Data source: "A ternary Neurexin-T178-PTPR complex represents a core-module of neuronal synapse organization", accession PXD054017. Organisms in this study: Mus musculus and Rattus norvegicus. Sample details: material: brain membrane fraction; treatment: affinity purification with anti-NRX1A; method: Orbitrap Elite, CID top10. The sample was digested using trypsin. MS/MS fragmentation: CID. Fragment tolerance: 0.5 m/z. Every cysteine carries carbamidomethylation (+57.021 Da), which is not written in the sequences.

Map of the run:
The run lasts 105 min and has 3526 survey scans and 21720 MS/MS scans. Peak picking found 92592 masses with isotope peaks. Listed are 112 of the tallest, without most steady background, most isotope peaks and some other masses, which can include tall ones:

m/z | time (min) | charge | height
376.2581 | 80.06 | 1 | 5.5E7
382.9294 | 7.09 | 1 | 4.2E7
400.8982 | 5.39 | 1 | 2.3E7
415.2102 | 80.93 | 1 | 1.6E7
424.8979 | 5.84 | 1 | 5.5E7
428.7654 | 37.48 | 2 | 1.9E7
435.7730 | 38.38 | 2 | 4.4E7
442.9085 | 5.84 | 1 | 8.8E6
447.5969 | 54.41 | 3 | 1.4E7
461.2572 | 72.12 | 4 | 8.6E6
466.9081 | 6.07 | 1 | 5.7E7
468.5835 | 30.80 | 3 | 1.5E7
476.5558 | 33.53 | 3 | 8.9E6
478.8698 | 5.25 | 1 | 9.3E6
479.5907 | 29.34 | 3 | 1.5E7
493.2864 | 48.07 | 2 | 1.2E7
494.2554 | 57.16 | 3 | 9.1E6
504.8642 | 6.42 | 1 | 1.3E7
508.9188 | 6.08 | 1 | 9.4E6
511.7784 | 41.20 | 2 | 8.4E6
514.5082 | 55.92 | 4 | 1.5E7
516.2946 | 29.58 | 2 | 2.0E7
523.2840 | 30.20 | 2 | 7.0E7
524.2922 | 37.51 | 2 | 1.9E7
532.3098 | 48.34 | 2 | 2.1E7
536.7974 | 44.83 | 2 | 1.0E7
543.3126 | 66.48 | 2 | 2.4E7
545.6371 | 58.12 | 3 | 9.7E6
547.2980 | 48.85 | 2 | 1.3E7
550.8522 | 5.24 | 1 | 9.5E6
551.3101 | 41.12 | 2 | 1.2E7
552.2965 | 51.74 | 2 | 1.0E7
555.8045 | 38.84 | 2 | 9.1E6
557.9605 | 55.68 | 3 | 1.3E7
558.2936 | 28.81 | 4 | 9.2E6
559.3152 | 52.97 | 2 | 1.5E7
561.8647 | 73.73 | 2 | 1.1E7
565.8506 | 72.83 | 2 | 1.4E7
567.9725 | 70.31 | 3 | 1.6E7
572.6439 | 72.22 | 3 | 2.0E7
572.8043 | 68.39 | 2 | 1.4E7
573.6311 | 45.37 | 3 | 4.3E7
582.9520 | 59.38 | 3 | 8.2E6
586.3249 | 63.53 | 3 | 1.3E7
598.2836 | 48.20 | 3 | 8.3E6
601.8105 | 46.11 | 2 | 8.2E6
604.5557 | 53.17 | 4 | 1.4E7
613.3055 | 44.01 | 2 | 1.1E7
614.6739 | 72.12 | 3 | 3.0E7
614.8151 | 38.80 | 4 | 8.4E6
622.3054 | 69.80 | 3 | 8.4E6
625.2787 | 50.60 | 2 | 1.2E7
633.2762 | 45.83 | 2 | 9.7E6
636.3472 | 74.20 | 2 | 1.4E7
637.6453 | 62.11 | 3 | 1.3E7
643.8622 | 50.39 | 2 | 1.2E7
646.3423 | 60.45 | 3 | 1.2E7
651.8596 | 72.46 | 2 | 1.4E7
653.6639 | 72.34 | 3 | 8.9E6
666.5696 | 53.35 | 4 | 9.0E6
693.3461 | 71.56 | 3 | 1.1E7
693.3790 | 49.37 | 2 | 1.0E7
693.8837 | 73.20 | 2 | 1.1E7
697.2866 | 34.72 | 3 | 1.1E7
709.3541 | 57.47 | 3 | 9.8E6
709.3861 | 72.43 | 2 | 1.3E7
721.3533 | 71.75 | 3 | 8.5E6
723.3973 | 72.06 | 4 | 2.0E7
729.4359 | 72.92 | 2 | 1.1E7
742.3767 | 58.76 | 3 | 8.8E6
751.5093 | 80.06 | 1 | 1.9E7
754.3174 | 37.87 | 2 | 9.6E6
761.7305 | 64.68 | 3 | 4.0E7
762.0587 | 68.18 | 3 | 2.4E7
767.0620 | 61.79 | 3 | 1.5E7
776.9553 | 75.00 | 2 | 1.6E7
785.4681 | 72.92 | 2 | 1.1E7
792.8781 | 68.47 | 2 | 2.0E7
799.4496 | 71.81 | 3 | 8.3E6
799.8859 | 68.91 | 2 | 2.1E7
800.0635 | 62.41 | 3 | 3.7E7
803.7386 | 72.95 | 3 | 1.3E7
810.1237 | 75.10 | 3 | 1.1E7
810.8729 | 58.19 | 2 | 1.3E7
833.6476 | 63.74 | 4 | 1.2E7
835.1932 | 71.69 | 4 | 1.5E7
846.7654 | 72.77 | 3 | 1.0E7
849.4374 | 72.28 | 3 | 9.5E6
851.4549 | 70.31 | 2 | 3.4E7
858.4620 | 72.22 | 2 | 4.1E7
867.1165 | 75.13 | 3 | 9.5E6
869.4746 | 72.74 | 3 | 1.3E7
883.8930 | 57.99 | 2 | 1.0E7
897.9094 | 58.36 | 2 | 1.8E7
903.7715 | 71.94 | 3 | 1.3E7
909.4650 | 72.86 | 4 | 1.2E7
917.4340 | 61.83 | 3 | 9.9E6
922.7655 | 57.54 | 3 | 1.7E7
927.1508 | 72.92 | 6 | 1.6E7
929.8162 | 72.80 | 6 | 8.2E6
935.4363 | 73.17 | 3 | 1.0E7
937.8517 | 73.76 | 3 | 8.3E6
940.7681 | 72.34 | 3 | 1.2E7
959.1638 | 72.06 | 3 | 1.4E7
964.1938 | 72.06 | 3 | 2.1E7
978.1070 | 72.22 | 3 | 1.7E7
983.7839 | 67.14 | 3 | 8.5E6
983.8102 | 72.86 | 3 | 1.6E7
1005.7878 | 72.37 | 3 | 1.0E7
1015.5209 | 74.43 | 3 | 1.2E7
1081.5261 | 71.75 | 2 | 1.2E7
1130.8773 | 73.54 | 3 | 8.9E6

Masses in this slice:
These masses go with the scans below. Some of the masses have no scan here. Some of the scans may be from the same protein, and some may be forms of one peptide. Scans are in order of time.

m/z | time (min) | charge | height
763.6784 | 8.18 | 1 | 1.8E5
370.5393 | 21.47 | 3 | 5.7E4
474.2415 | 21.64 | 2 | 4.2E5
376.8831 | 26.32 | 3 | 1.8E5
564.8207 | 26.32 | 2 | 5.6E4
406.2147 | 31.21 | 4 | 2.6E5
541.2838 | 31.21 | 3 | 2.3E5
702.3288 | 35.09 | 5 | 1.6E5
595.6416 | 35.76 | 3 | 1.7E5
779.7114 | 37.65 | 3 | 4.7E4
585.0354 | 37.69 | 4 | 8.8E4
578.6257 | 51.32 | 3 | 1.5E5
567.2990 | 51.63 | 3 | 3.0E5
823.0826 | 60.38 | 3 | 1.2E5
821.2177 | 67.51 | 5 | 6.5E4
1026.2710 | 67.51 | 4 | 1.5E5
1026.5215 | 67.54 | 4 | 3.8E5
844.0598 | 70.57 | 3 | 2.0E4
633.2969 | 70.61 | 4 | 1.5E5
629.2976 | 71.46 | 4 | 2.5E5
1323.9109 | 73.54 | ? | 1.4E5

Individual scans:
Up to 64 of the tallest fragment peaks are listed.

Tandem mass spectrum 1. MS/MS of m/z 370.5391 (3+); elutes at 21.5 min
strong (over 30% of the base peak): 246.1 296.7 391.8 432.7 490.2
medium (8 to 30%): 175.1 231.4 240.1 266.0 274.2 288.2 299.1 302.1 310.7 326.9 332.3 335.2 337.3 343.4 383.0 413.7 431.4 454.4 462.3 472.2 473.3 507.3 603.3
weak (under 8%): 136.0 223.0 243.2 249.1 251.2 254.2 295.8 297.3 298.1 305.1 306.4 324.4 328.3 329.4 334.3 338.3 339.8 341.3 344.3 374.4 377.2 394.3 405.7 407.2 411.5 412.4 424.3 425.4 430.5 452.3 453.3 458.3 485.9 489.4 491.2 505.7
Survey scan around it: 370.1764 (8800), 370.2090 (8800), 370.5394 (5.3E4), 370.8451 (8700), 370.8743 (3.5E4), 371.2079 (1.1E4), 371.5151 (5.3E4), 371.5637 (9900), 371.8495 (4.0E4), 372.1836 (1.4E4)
Proposed peptides:
1) KHQLLEDAR: firm, 99%
From: Liprin-alpha 4 (Ppfia4, B8QI36)
Fragment matches:
490.2: y4
246.1: y2
432.7: b7^2
603.3: y5
310.7: b5^2
507.3: b4
175.1: y1
266.0: b2
394.3: b3
377.2: b3-17
254.2: b4^2
249.1: b2-17

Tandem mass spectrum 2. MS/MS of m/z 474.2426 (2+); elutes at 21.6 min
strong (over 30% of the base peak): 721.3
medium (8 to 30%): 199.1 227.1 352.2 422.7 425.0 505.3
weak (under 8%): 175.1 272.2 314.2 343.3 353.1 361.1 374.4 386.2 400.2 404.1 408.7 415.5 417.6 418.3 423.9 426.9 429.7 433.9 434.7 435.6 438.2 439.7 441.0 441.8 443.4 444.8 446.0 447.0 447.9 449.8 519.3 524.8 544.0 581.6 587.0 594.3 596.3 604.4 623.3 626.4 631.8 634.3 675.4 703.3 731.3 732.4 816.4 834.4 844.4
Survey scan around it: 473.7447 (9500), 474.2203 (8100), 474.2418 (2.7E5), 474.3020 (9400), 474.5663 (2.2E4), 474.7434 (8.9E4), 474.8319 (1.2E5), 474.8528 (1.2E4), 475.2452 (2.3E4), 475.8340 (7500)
Proposed peptides:
1) LLSESNER: firm, 99%
From: Liprin-alpha 4 (Ppfia4, B8QI36) (or a close relative)
Fragment matches:
721.3: y6
352.2: y6-18^2
199.1: a2
227.1: b2
505.3: y4
634.3: y5
408.7: y7-18^2
703.3: y6-18
834.4: y7
443.4: b4
314.2: b3
400.2: y3-18
418.3: y3

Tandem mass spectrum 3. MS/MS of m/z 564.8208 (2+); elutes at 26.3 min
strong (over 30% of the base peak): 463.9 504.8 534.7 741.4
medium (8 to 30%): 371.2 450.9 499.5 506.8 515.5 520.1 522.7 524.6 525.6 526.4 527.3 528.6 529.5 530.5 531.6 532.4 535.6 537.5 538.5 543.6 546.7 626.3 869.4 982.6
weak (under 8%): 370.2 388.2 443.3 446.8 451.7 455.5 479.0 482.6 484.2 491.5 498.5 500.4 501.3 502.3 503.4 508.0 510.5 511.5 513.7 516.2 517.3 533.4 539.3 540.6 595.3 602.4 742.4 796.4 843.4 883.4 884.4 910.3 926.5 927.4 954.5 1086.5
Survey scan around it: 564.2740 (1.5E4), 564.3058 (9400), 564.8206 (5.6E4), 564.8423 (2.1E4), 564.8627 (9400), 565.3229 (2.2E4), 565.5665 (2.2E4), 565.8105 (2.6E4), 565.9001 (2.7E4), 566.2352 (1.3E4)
Proposed peptides:
1) LRQEVDQLK: firm, 99%
From: Liprin-alpha 4 (Ppfia4, B8QI36)
Fragment matches:
741.4: b6
869.4: b7
982.6: b8
527.3: b4
626.3: b5
371.2: y3-17 or b6^2
388.2: y3
742.4: b6+i
954.5: a8
602.4: y5

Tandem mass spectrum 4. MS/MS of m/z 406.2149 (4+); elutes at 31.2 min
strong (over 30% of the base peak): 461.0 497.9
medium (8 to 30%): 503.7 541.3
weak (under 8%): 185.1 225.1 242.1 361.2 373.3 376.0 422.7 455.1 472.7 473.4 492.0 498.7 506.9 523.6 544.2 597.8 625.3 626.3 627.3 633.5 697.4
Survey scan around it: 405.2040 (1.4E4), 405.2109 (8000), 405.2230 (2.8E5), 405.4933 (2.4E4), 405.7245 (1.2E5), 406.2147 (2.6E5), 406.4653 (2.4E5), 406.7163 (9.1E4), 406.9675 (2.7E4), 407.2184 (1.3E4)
Proposed peptides:
1) LQDALHERDQLQR: firm, 99%
From: Liprin-alpha 4 (Ppfia4, B8QI36)
Fragment matches:
497.9: y12-18^3 or y12-17^3
461.0: y11^3
503.7: y12^3
541.3: b5 or y8^2
361.2: y8^3
422.7: y10^3
472.7: y7^2

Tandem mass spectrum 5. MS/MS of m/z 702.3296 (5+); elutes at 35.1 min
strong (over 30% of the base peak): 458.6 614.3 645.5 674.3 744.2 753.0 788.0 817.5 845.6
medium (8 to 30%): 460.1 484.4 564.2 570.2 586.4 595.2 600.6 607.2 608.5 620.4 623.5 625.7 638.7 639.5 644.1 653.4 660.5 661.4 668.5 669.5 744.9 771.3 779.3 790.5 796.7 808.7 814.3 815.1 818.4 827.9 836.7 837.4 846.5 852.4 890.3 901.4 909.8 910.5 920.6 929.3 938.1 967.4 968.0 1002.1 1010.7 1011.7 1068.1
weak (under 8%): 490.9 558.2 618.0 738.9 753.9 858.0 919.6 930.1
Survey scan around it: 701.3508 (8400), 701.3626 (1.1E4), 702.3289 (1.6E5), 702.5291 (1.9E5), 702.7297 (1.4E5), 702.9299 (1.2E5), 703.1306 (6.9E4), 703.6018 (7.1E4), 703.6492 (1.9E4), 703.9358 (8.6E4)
Proposed peptides:
1) LGHPGLSQEEGKSALEGQDSNPSSSNSSQDSLHK: good, 90%
From: Liprin-alpha 4 (Ppfia4, B8QI36)
Fragment matches:
817.5: b16^2
753.0: b15^2
788.0: y15^2
674.3: b20^3
645.5: b19^3
909.8: b18^2 or y17^2
1068.1: b21^2
938.1: y18^2
814.3: y7
967.4: b19^2
484.4: y4
790.5: b8
919.6: b9

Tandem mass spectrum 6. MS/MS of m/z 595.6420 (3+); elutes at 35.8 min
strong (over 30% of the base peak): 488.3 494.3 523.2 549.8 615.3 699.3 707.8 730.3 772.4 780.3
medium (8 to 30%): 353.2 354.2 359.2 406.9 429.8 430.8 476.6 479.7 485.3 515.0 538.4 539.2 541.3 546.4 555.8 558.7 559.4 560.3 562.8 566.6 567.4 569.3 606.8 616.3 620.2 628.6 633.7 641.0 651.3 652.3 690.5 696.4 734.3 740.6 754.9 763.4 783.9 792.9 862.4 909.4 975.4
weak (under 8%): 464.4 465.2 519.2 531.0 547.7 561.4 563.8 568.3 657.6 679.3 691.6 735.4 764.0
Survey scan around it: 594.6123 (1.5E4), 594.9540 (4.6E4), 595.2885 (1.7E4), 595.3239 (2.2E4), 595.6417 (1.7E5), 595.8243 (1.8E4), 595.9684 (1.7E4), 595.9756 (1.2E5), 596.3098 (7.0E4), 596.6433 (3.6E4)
Proposed peptides:
1) QLEGQLEEKNQELAR: firm, 99%
From: Liprin-alpha 4 (Ppfia4, B8QI36)
Fragment matches:
772.4: y13^2
707.8: y12^2
615.3: y10^2
488.3: y4
730.3: y6
494.3: y8^2
558.7: y9^2
429.8: y7^2
359.2: y3
652.3: b6-17
651.3: b6-18
354.2: b3-17
353.2: b3-18
519.2: b9-18^2
464.4: b8^2
679.3: y11^2

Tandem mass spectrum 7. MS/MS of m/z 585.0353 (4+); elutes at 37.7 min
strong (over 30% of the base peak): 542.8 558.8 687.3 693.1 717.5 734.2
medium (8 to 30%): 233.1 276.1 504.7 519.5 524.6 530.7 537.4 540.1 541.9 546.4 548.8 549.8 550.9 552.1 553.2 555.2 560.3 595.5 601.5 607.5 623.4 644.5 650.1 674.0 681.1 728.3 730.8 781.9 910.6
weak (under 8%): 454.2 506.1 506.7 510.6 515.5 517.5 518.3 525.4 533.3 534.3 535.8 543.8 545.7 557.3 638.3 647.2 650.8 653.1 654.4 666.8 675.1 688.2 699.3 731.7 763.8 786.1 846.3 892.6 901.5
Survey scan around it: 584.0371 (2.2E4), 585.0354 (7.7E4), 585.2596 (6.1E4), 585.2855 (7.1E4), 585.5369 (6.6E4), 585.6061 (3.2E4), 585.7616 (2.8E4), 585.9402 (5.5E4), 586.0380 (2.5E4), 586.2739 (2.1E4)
Proposed peptides:
1) M(+15.99)IQEEKESTELRAEEIETR: firm, 99%
From: Liprin-alpha 4 (Ppfia4, B8QI36)
Fragment matches:
693.1: y17^3
558.8: y9^2
717.5: y12^2
674.0: y11^2
730.8: y18^3
623.4: y10^2
607.5: y15^3 or b15^3
233.1: a2
276.1: y2
910.6: y15^2 or b15^2

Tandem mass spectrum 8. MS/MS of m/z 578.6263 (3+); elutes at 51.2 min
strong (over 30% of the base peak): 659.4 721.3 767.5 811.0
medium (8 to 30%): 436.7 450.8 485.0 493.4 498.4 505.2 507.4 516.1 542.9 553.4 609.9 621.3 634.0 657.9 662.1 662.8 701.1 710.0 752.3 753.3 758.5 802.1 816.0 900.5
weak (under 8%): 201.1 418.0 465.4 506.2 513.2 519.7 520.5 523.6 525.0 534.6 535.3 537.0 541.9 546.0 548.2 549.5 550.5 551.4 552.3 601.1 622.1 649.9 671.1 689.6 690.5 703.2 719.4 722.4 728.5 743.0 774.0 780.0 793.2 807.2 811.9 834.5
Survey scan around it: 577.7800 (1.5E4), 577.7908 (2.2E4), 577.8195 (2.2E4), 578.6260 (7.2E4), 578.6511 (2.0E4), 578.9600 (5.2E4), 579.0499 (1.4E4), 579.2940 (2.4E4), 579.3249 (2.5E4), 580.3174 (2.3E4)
Proposed peptides:
1) LSDTVDRLLSESNER: firm, 99%
From: Liprin-alpha 4 (Ppfia4, B8QI36)
Fragment matches:
767.5: y13^2
721.3: y6
811.0: y14^2
659.4: y11^2
609.9: y10^2
710.0: y12^2
758.5: y13-18^2
802.1: y14-18^2
507.4: b9^2
505.2: y4
900.5: b8
701.1: y12-18^2
450.8: b8^2
498.4: b9-18^2 or b5-18
552.3: y9^2
722.4: y6+i
201.1: b2

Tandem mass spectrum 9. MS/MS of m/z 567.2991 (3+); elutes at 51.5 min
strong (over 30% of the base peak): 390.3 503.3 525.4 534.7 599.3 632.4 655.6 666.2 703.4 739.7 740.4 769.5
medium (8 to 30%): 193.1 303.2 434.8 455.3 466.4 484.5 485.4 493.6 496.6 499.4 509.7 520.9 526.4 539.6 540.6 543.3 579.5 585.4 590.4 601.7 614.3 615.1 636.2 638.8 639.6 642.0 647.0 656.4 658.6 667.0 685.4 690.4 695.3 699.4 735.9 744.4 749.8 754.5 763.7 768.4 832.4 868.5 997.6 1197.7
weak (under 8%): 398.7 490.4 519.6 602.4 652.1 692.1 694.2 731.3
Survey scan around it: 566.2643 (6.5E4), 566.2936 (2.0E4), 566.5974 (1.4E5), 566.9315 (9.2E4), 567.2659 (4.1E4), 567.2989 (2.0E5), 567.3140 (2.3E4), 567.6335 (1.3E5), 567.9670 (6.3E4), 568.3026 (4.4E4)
Proposed peptides:
1) KAETLPEVEAELSQR: firm, 99%
From: Liprin-alpha 4 (Ppfia4, B8QI36)
Fragment matches:
390.3: y3
503.3: y4
655.6: b12^2
632.4: y5
703.4: y6
599.3: b11^2
534.7: b10^2
525.4: b5-18
769.5: b7
499.4: b9^2
543.3: b5
868.5: b8
647.0: b12-18^2
832.4: y7
699.4: b13^2
590.4: b11-18^2
434.8: b8^2
997.6: b9
303.2: y2
763.7: b14^2
636.2: y11^2
685.4: y6-18
466.4: y8^2
690.4: b13-18^2
579.5: y10^2
614.3: y5-18
1197.7: b11
754.5: b14-18^2
490.4: b9-18^2

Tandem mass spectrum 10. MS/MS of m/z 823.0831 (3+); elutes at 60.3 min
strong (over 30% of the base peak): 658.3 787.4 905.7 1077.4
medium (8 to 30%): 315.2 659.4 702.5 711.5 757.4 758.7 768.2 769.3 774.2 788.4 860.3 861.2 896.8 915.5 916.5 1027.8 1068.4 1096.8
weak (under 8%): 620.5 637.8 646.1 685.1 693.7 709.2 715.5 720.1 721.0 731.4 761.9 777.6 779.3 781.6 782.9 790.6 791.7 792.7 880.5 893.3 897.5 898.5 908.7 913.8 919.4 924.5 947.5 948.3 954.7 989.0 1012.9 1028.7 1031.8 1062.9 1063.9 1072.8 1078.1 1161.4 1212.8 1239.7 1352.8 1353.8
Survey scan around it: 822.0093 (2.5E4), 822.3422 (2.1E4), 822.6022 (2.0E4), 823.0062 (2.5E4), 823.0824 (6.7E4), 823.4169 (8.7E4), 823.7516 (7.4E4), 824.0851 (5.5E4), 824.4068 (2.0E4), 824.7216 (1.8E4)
Proposed peptides:
1) DATGHVLLTDSELSLQEPM(+15.99)VPAK: good, 90%
From: Liprin-alpha 4 (Ppfia4, B8QI36)
Fragment matches:
1077.4: b20^2
905.7: b17^2
658.3: y6
787.4: y7
915.5: y8
768.2: b15-18^2
1068.4: b20-18^2 or b20-17^2
788.4: y7+i
711.5: b14-18^2
315.2: y3
659.4: y6+i
702.5: y19-18^3
896.8: b17-18^2 or b17-17^2
916.5: y8+i
1027.8: b19^2
897.5: y8-18
1352.8: b13
1239.7: b12
620.5: b12^2

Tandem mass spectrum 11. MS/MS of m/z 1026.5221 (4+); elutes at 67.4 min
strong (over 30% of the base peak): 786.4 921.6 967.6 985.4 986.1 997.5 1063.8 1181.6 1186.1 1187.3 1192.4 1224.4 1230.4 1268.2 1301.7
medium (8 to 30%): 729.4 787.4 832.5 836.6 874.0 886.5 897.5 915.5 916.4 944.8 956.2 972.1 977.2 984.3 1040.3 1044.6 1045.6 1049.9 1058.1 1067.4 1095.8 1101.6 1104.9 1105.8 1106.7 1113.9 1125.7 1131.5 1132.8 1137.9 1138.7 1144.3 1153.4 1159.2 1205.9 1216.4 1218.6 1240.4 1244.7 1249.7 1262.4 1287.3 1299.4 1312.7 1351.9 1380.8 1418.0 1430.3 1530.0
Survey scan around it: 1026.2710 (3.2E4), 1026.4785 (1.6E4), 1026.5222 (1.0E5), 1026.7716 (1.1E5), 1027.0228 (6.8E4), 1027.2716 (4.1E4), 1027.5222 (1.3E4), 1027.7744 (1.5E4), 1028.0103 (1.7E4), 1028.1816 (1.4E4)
Proposed peptides:
1) VTTLEEQLAGAHQQVSALQQGAGIRDGVAEEEGTVDLGPK with an M+1 precursor: tentative, 50%
2) VTTLEEQLAGAHQQVSALQQ(+0.98)GAGIRDGVAEEEGTVDLGPK: speculative, 15%
3) VTTLEEQLAGAHQQVSALQ(+0.98)QGAGIRDGVAEEEGTVDLGPK: speculative, 10%
4) VTTLEEQ(+0.98)LAGAHQQVSALQQGAGIRDGVAEEEGTVDLGPK: speculative, 5%
From: Liprin-alpha 4 (Ppfia4, B8QI36), if the peptide is right
Fragment matches (best match):
1230.4: b36^3 or y36^3
1268.2: b37^3
1187.3: y35^3
1063.8: y32^3
985.4: y20^2 or b9
997.5: y29^3
1301.7: y38^3
921.6: y18^2
786.4: y8
836.6: y16^2
915.5: y9
1205.9: y24^2
1216.4: b24^2
1095.8: b21^2
897.5: y9-18 or b8-17
1044.6: y10
1067.4: b20^2
729.4: y7
1244.7: y12
787.4: y8+i
1530.0: b30^2
1049.9: y21^2
916.4: y9+i
1351.9: b26^2

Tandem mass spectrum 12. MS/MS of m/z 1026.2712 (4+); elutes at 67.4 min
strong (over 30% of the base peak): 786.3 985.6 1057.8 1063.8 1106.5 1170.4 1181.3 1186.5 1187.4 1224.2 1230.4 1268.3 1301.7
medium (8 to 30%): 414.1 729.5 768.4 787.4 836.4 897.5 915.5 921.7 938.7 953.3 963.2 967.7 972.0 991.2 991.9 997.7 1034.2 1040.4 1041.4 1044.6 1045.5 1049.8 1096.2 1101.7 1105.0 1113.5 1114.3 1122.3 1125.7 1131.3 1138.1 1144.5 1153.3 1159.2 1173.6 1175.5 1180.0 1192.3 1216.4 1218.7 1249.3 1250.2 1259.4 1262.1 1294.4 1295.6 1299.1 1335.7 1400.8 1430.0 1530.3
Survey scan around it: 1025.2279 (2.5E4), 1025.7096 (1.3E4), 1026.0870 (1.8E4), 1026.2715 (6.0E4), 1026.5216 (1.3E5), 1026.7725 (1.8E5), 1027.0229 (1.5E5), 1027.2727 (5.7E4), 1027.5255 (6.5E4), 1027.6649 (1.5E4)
Proposed peptides:
1) VTTLEEQLAGAHQQVSALQQGAGIRDGVAEEEGTVDLGPK: firm, 99%
From: Liprin-alpha 4 (Ppfia4, B8QI36)
Fragment matches:
1230.4: b36^3 or y36^3
985.6: b9 or y20^2
1187.4: y35^3
1268.3: b37^3
1301.7: y38^3
1063.8: y32^3
786.3: y8
1170.4: y23^2
1106.5: b32^3
1249.3: y25^2
1430.0: b28^2
787.4: y8+i
915.5: y9
1049.8: y21^2
921.7: y18^2
1299.1: y26^2
768.4: y8-18
1192.3: b35^3
1113.5: b11 or y22^2
1216.4: b24^2
1122.3: b22-18^2
1294.4: b25^2
1131.3: b22^2
414.1: y4
1173.6: y11
836.4: y16^2
729.5: y7
1044.6: y10
897.5: b8-17 or y9-18
1400.8: y14

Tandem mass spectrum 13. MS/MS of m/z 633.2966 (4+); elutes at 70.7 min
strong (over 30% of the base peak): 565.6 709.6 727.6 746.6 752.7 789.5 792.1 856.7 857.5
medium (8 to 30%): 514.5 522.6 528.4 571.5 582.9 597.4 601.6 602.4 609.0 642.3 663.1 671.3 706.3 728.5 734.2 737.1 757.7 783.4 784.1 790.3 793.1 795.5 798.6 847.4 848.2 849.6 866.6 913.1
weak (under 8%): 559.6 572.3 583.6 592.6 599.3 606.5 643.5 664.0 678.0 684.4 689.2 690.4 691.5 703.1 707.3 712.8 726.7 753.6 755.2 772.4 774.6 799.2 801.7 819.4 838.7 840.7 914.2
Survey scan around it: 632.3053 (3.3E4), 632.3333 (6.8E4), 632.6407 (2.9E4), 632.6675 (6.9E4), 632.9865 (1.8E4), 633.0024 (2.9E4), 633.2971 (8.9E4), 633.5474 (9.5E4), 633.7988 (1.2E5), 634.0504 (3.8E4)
Proposed peptides:
1) M(+15.99)QEDWIEEECHRVEAQLALK: firm, 99%
From: Syntaphilin (Snph, Q80U23)
Fragment matches:
752.7: b11^2 or y18^3
856.7: y14^2
792.1: y13^2
709.6: y17^3
727.6: y12^2
663.1: y11^2
706.3: b5
913.1: y15^2
514.5: y9^2
582.9: y10^2
772.4: y7
707.3: b5+i
819.4: b6

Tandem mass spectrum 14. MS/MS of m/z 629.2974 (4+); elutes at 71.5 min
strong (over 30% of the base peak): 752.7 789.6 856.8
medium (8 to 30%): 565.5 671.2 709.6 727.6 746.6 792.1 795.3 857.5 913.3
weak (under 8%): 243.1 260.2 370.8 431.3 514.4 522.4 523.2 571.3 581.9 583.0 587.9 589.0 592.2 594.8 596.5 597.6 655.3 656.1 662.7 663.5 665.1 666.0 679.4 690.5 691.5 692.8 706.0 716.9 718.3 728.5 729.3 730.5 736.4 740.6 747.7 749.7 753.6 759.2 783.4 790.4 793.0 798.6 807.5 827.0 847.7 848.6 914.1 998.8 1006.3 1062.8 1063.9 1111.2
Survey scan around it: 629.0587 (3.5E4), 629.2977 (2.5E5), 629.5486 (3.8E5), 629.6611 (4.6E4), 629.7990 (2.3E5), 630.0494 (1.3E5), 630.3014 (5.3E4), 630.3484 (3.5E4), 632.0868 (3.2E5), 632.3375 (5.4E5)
Relative to scan 13, the neutral mass is about 16.00 Da lighter. Shared peaks include that scan's y10^2, y12^2, y13^2, y14^2, y15^2 and y17^3.
Proposed peptides:
1) MQEDWIEEECHRVEAQLALK: firm, 99%
From: Syntaphilin (Snph, Q80U23)
Fragment matches:
752.7: y18^3 or b18^3
856.8: y14^2
795.3: y19^3
792.1: y13^2
709.6: y17^3
671.2: y16^3
727.6: y12^2
565.5: y14-18^3
913.3: y15^2
583.0: y10^2
1006.3: y16^2

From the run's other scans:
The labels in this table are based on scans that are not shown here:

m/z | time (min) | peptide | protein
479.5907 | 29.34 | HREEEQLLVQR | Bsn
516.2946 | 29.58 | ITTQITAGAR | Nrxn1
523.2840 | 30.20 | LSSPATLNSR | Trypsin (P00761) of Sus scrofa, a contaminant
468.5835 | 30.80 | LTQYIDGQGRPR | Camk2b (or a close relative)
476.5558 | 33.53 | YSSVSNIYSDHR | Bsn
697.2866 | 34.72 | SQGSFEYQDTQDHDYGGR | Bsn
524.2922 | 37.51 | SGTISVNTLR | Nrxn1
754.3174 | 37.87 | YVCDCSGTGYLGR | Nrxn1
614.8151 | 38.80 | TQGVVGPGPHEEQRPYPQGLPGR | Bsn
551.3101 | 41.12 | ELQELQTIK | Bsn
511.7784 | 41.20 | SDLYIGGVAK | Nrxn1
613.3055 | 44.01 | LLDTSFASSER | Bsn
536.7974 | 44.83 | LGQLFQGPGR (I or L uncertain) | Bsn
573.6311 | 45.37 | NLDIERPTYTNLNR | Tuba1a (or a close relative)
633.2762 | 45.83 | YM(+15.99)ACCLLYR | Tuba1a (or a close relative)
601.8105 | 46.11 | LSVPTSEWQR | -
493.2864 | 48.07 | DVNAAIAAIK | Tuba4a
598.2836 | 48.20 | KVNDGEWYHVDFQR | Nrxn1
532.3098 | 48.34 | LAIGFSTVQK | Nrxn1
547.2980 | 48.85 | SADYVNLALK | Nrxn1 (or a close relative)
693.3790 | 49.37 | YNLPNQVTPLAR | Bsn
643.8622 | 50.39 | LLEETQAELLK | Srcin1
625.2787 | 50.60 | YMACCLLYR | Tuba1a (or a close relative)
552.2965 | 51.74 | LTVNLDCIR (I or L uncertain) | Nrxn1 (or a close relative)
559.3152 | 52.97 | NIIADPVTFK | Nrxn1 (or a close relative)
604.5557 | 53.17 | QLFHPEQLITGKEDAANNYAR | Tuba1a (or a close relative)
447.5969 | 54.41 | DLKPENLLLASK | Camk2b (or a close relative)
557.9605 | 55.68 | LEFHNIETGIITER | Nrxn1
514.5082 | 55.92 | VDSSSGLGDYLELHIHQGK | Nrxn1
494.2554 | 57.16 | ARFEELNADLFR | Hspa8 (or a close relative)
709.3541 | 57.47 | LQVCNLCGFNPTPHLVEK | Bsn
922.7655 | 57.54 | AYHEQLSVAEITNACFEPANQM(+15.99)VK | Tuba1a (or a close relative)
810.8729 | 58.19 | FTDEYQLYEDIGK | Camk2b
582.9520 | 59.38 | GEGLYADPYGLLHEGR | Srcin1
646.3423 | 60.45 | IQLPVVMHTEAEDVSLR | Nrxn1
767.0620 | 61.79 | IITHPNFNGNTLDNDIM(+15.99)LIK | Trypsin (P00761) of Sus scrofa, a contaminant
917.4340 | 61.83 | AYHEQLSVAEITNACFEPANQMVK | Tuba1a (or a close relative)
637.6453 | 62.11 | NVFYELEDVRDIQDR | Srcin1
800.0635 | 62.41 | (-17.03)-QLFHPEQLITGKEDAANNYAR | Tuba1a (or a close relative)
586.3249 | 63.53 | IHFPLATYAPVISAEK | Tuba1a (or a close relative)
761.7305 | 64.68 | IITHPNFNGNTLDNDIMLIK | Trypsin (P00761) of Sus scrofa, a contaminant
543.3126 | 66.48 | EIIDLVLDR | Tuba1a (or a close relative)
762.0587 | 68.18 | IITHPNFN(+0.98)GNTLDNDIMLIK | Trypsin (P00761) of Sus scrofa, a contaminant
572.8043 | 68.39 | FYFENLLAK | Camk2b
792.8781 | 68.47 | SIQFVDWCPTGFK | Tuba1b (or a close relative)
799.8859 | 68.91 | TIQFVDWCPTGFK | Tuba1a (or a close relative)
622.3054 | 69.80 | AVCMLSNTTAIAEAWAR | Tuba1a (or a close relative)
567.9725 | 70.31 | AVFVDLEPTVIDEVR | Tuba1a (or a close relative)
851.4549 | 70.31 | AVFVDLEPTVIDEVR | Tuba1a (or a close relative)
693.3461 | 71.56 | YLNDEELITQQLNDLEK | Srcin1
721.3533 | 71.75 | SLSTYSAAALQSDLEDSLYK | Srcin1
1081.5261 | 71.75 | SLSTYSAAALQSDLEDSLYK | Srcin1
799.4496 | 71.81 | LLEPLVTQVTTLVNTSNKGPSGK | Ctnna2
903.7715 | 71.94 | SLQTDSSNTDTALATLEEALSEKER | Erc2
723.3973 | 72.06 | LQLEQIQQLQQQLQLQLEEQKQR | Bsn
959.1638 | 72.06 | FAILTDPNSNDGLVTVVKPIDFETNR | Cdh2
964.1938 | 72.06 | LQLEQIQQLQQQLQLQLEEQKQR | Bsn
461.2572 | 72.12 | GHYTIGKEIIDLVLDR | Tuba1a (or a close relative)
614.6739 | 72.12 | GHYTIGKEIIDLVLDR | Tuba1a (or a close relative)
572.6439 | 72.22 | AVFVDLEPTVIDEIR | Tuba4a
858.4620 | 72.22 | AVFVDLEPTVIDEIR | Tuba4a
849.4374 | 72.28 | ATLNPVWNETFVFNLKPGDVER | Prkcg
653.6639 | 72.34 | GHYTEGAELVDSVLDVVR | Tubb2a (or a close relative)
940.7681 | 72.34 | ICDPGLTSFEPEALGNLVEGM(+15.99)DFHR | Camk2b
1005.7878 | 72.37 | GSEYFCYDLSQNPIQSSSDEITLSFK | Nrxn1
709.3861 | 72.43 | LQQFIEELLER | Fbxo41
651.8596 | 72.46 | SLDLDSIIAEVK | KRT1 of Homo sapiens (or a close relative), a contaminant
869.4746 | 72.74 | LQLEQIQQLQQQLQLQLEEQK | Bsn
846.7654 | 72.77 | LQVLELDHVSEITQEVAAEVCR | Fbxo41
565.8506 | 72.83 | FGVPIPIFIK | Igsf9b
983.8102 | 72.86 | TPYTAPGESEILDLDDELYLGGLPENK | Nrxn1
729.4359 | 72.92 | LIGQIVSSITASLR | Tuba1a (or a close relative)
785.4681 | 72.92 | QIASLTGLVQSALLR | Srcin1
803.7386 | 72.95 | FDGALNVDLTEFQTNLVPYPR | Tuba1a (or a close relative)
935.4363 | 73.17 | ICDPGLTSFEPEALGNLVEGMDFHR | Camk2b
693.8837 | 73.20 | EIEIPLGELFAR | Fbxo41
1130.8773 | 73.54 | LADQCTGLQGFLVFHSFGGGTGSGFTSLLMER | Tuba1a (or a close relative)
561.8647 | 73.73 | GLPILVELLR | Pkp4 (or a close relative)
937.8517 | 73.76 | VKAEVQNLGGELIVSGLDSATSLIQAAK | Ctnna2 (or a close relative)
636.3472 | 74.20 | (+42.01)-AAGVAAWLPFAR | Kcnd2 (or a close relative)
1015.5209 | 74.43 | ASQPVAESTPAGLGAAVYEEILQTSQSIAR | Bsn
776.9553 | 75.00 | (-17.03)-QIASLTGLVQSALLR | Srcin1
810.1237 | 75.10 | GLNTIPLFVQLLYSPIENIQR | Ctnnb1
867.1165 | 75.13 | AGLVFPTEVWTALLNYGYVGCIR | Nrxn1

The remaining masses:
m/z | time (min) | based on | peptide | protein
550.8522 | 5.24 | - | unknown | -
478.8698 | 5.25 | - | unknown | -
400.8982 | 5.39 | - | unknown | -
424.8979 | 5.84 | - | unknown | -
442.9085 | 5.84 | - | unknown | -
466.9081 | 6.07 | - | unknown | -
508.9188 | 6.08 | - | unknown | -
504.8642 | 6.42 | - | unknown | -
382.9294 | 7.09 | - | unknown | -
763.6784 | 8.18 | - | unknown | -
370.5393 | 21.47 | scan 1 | KHQLLEDAR | Ppfia4
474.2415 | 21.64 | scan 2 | LLSESNER | Ppfia4 (or a close relative)
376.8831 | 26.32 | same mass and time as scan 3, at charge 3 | LRQEVDQLK | Ppfia4
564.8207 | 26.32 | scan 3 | LRQEVDQLK | Ppfia4
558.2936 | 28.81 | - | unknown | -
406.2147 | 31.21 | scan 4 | LQDALHERDQLQR | Ppfia4
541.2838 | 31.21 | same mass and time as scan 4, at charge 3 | LQDALHERDQLQR | Ppfia4
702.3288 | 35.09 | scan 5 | LGHPGLSQEEGKSALEGQDSNPSSSNSSQDSLHK | Ppfia4
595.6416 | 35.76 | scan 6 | QLEGQLEEKNQELAR | Ppfia4
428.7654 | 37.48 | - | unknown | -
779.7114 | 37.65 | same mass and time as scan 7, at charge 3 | M(+15.99)IQEEKESTELRAEEIETR | Ppfia4
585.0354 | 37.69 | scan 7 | M(+15.99)IQEEKESTELRAEEIETR | Ppfia4
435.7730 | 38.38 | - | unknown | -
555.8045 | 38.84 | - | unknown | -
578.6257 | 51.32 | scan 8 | LSDTVDRLLSESNER | Ppfia4
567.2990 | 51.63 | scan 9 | KAETLPEVEAELSQR | Ppfia4
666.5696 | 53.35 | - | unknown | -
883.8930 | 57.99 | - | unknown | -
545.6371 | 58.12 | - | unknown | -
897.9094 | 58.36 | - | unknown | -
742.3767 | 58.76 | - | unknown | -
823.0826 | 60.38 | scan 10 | DATGHVLLTDSELSLQEPM(+15.99)VPAK | Ppfia4
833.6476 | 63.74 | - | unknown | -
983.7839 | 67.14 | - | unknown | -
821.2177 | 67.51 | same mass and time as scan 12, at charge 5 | VTTLEEQLAGAHQQVSALQQGAGIRDGVAEEEGTVDLGPK | Ppfia4
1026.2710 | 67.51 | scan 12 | VTTLEEQLAGAHQQVSALQQGAGIRDGVAEEEGTVDLGPK | Ppfia4
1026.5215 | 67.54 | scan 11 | VTTLEEQLAGAHQQVSALQQGAGIRDGVAEEEGTVDLGPK with an M+1 precursor (only a guess) | Ppfia4, if the peptide is right
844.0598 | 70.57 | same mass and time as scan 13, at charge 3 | M(+15.99)QEDWIEEECHRVEAQLALK | Snph
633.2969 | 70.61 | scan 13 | M(+15.99)QEDWIEEECHRVEAQLALK | Snph
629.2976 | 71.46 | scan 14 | MQEDWIEEECHRVEAQLALK | Snph
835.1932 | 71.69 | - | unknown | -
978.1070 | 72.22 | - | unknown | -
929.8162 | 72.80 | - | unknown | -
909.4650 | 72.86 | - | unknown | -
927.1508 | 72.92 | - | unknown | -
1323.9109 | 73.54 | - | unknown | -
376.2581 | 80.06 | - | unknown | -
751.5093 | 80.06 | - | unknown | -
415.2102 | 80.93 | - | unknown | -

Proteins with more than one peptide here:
- Scans 1, 2, 3, 4, 5, 6, 7, 8, 9, 10 and 12: 11 peptides of Liprin-alpha 4 (Ppfia4, B8QI36). These scans cover residues 58-70, 179-218, 360-374, 394-408, 423-437, 462-470, 590-608, 714-747, 776-798 and 812-820 of its 1187 residues. 1 of the peptides could also come from a close relative. Scan 11 may belong here too.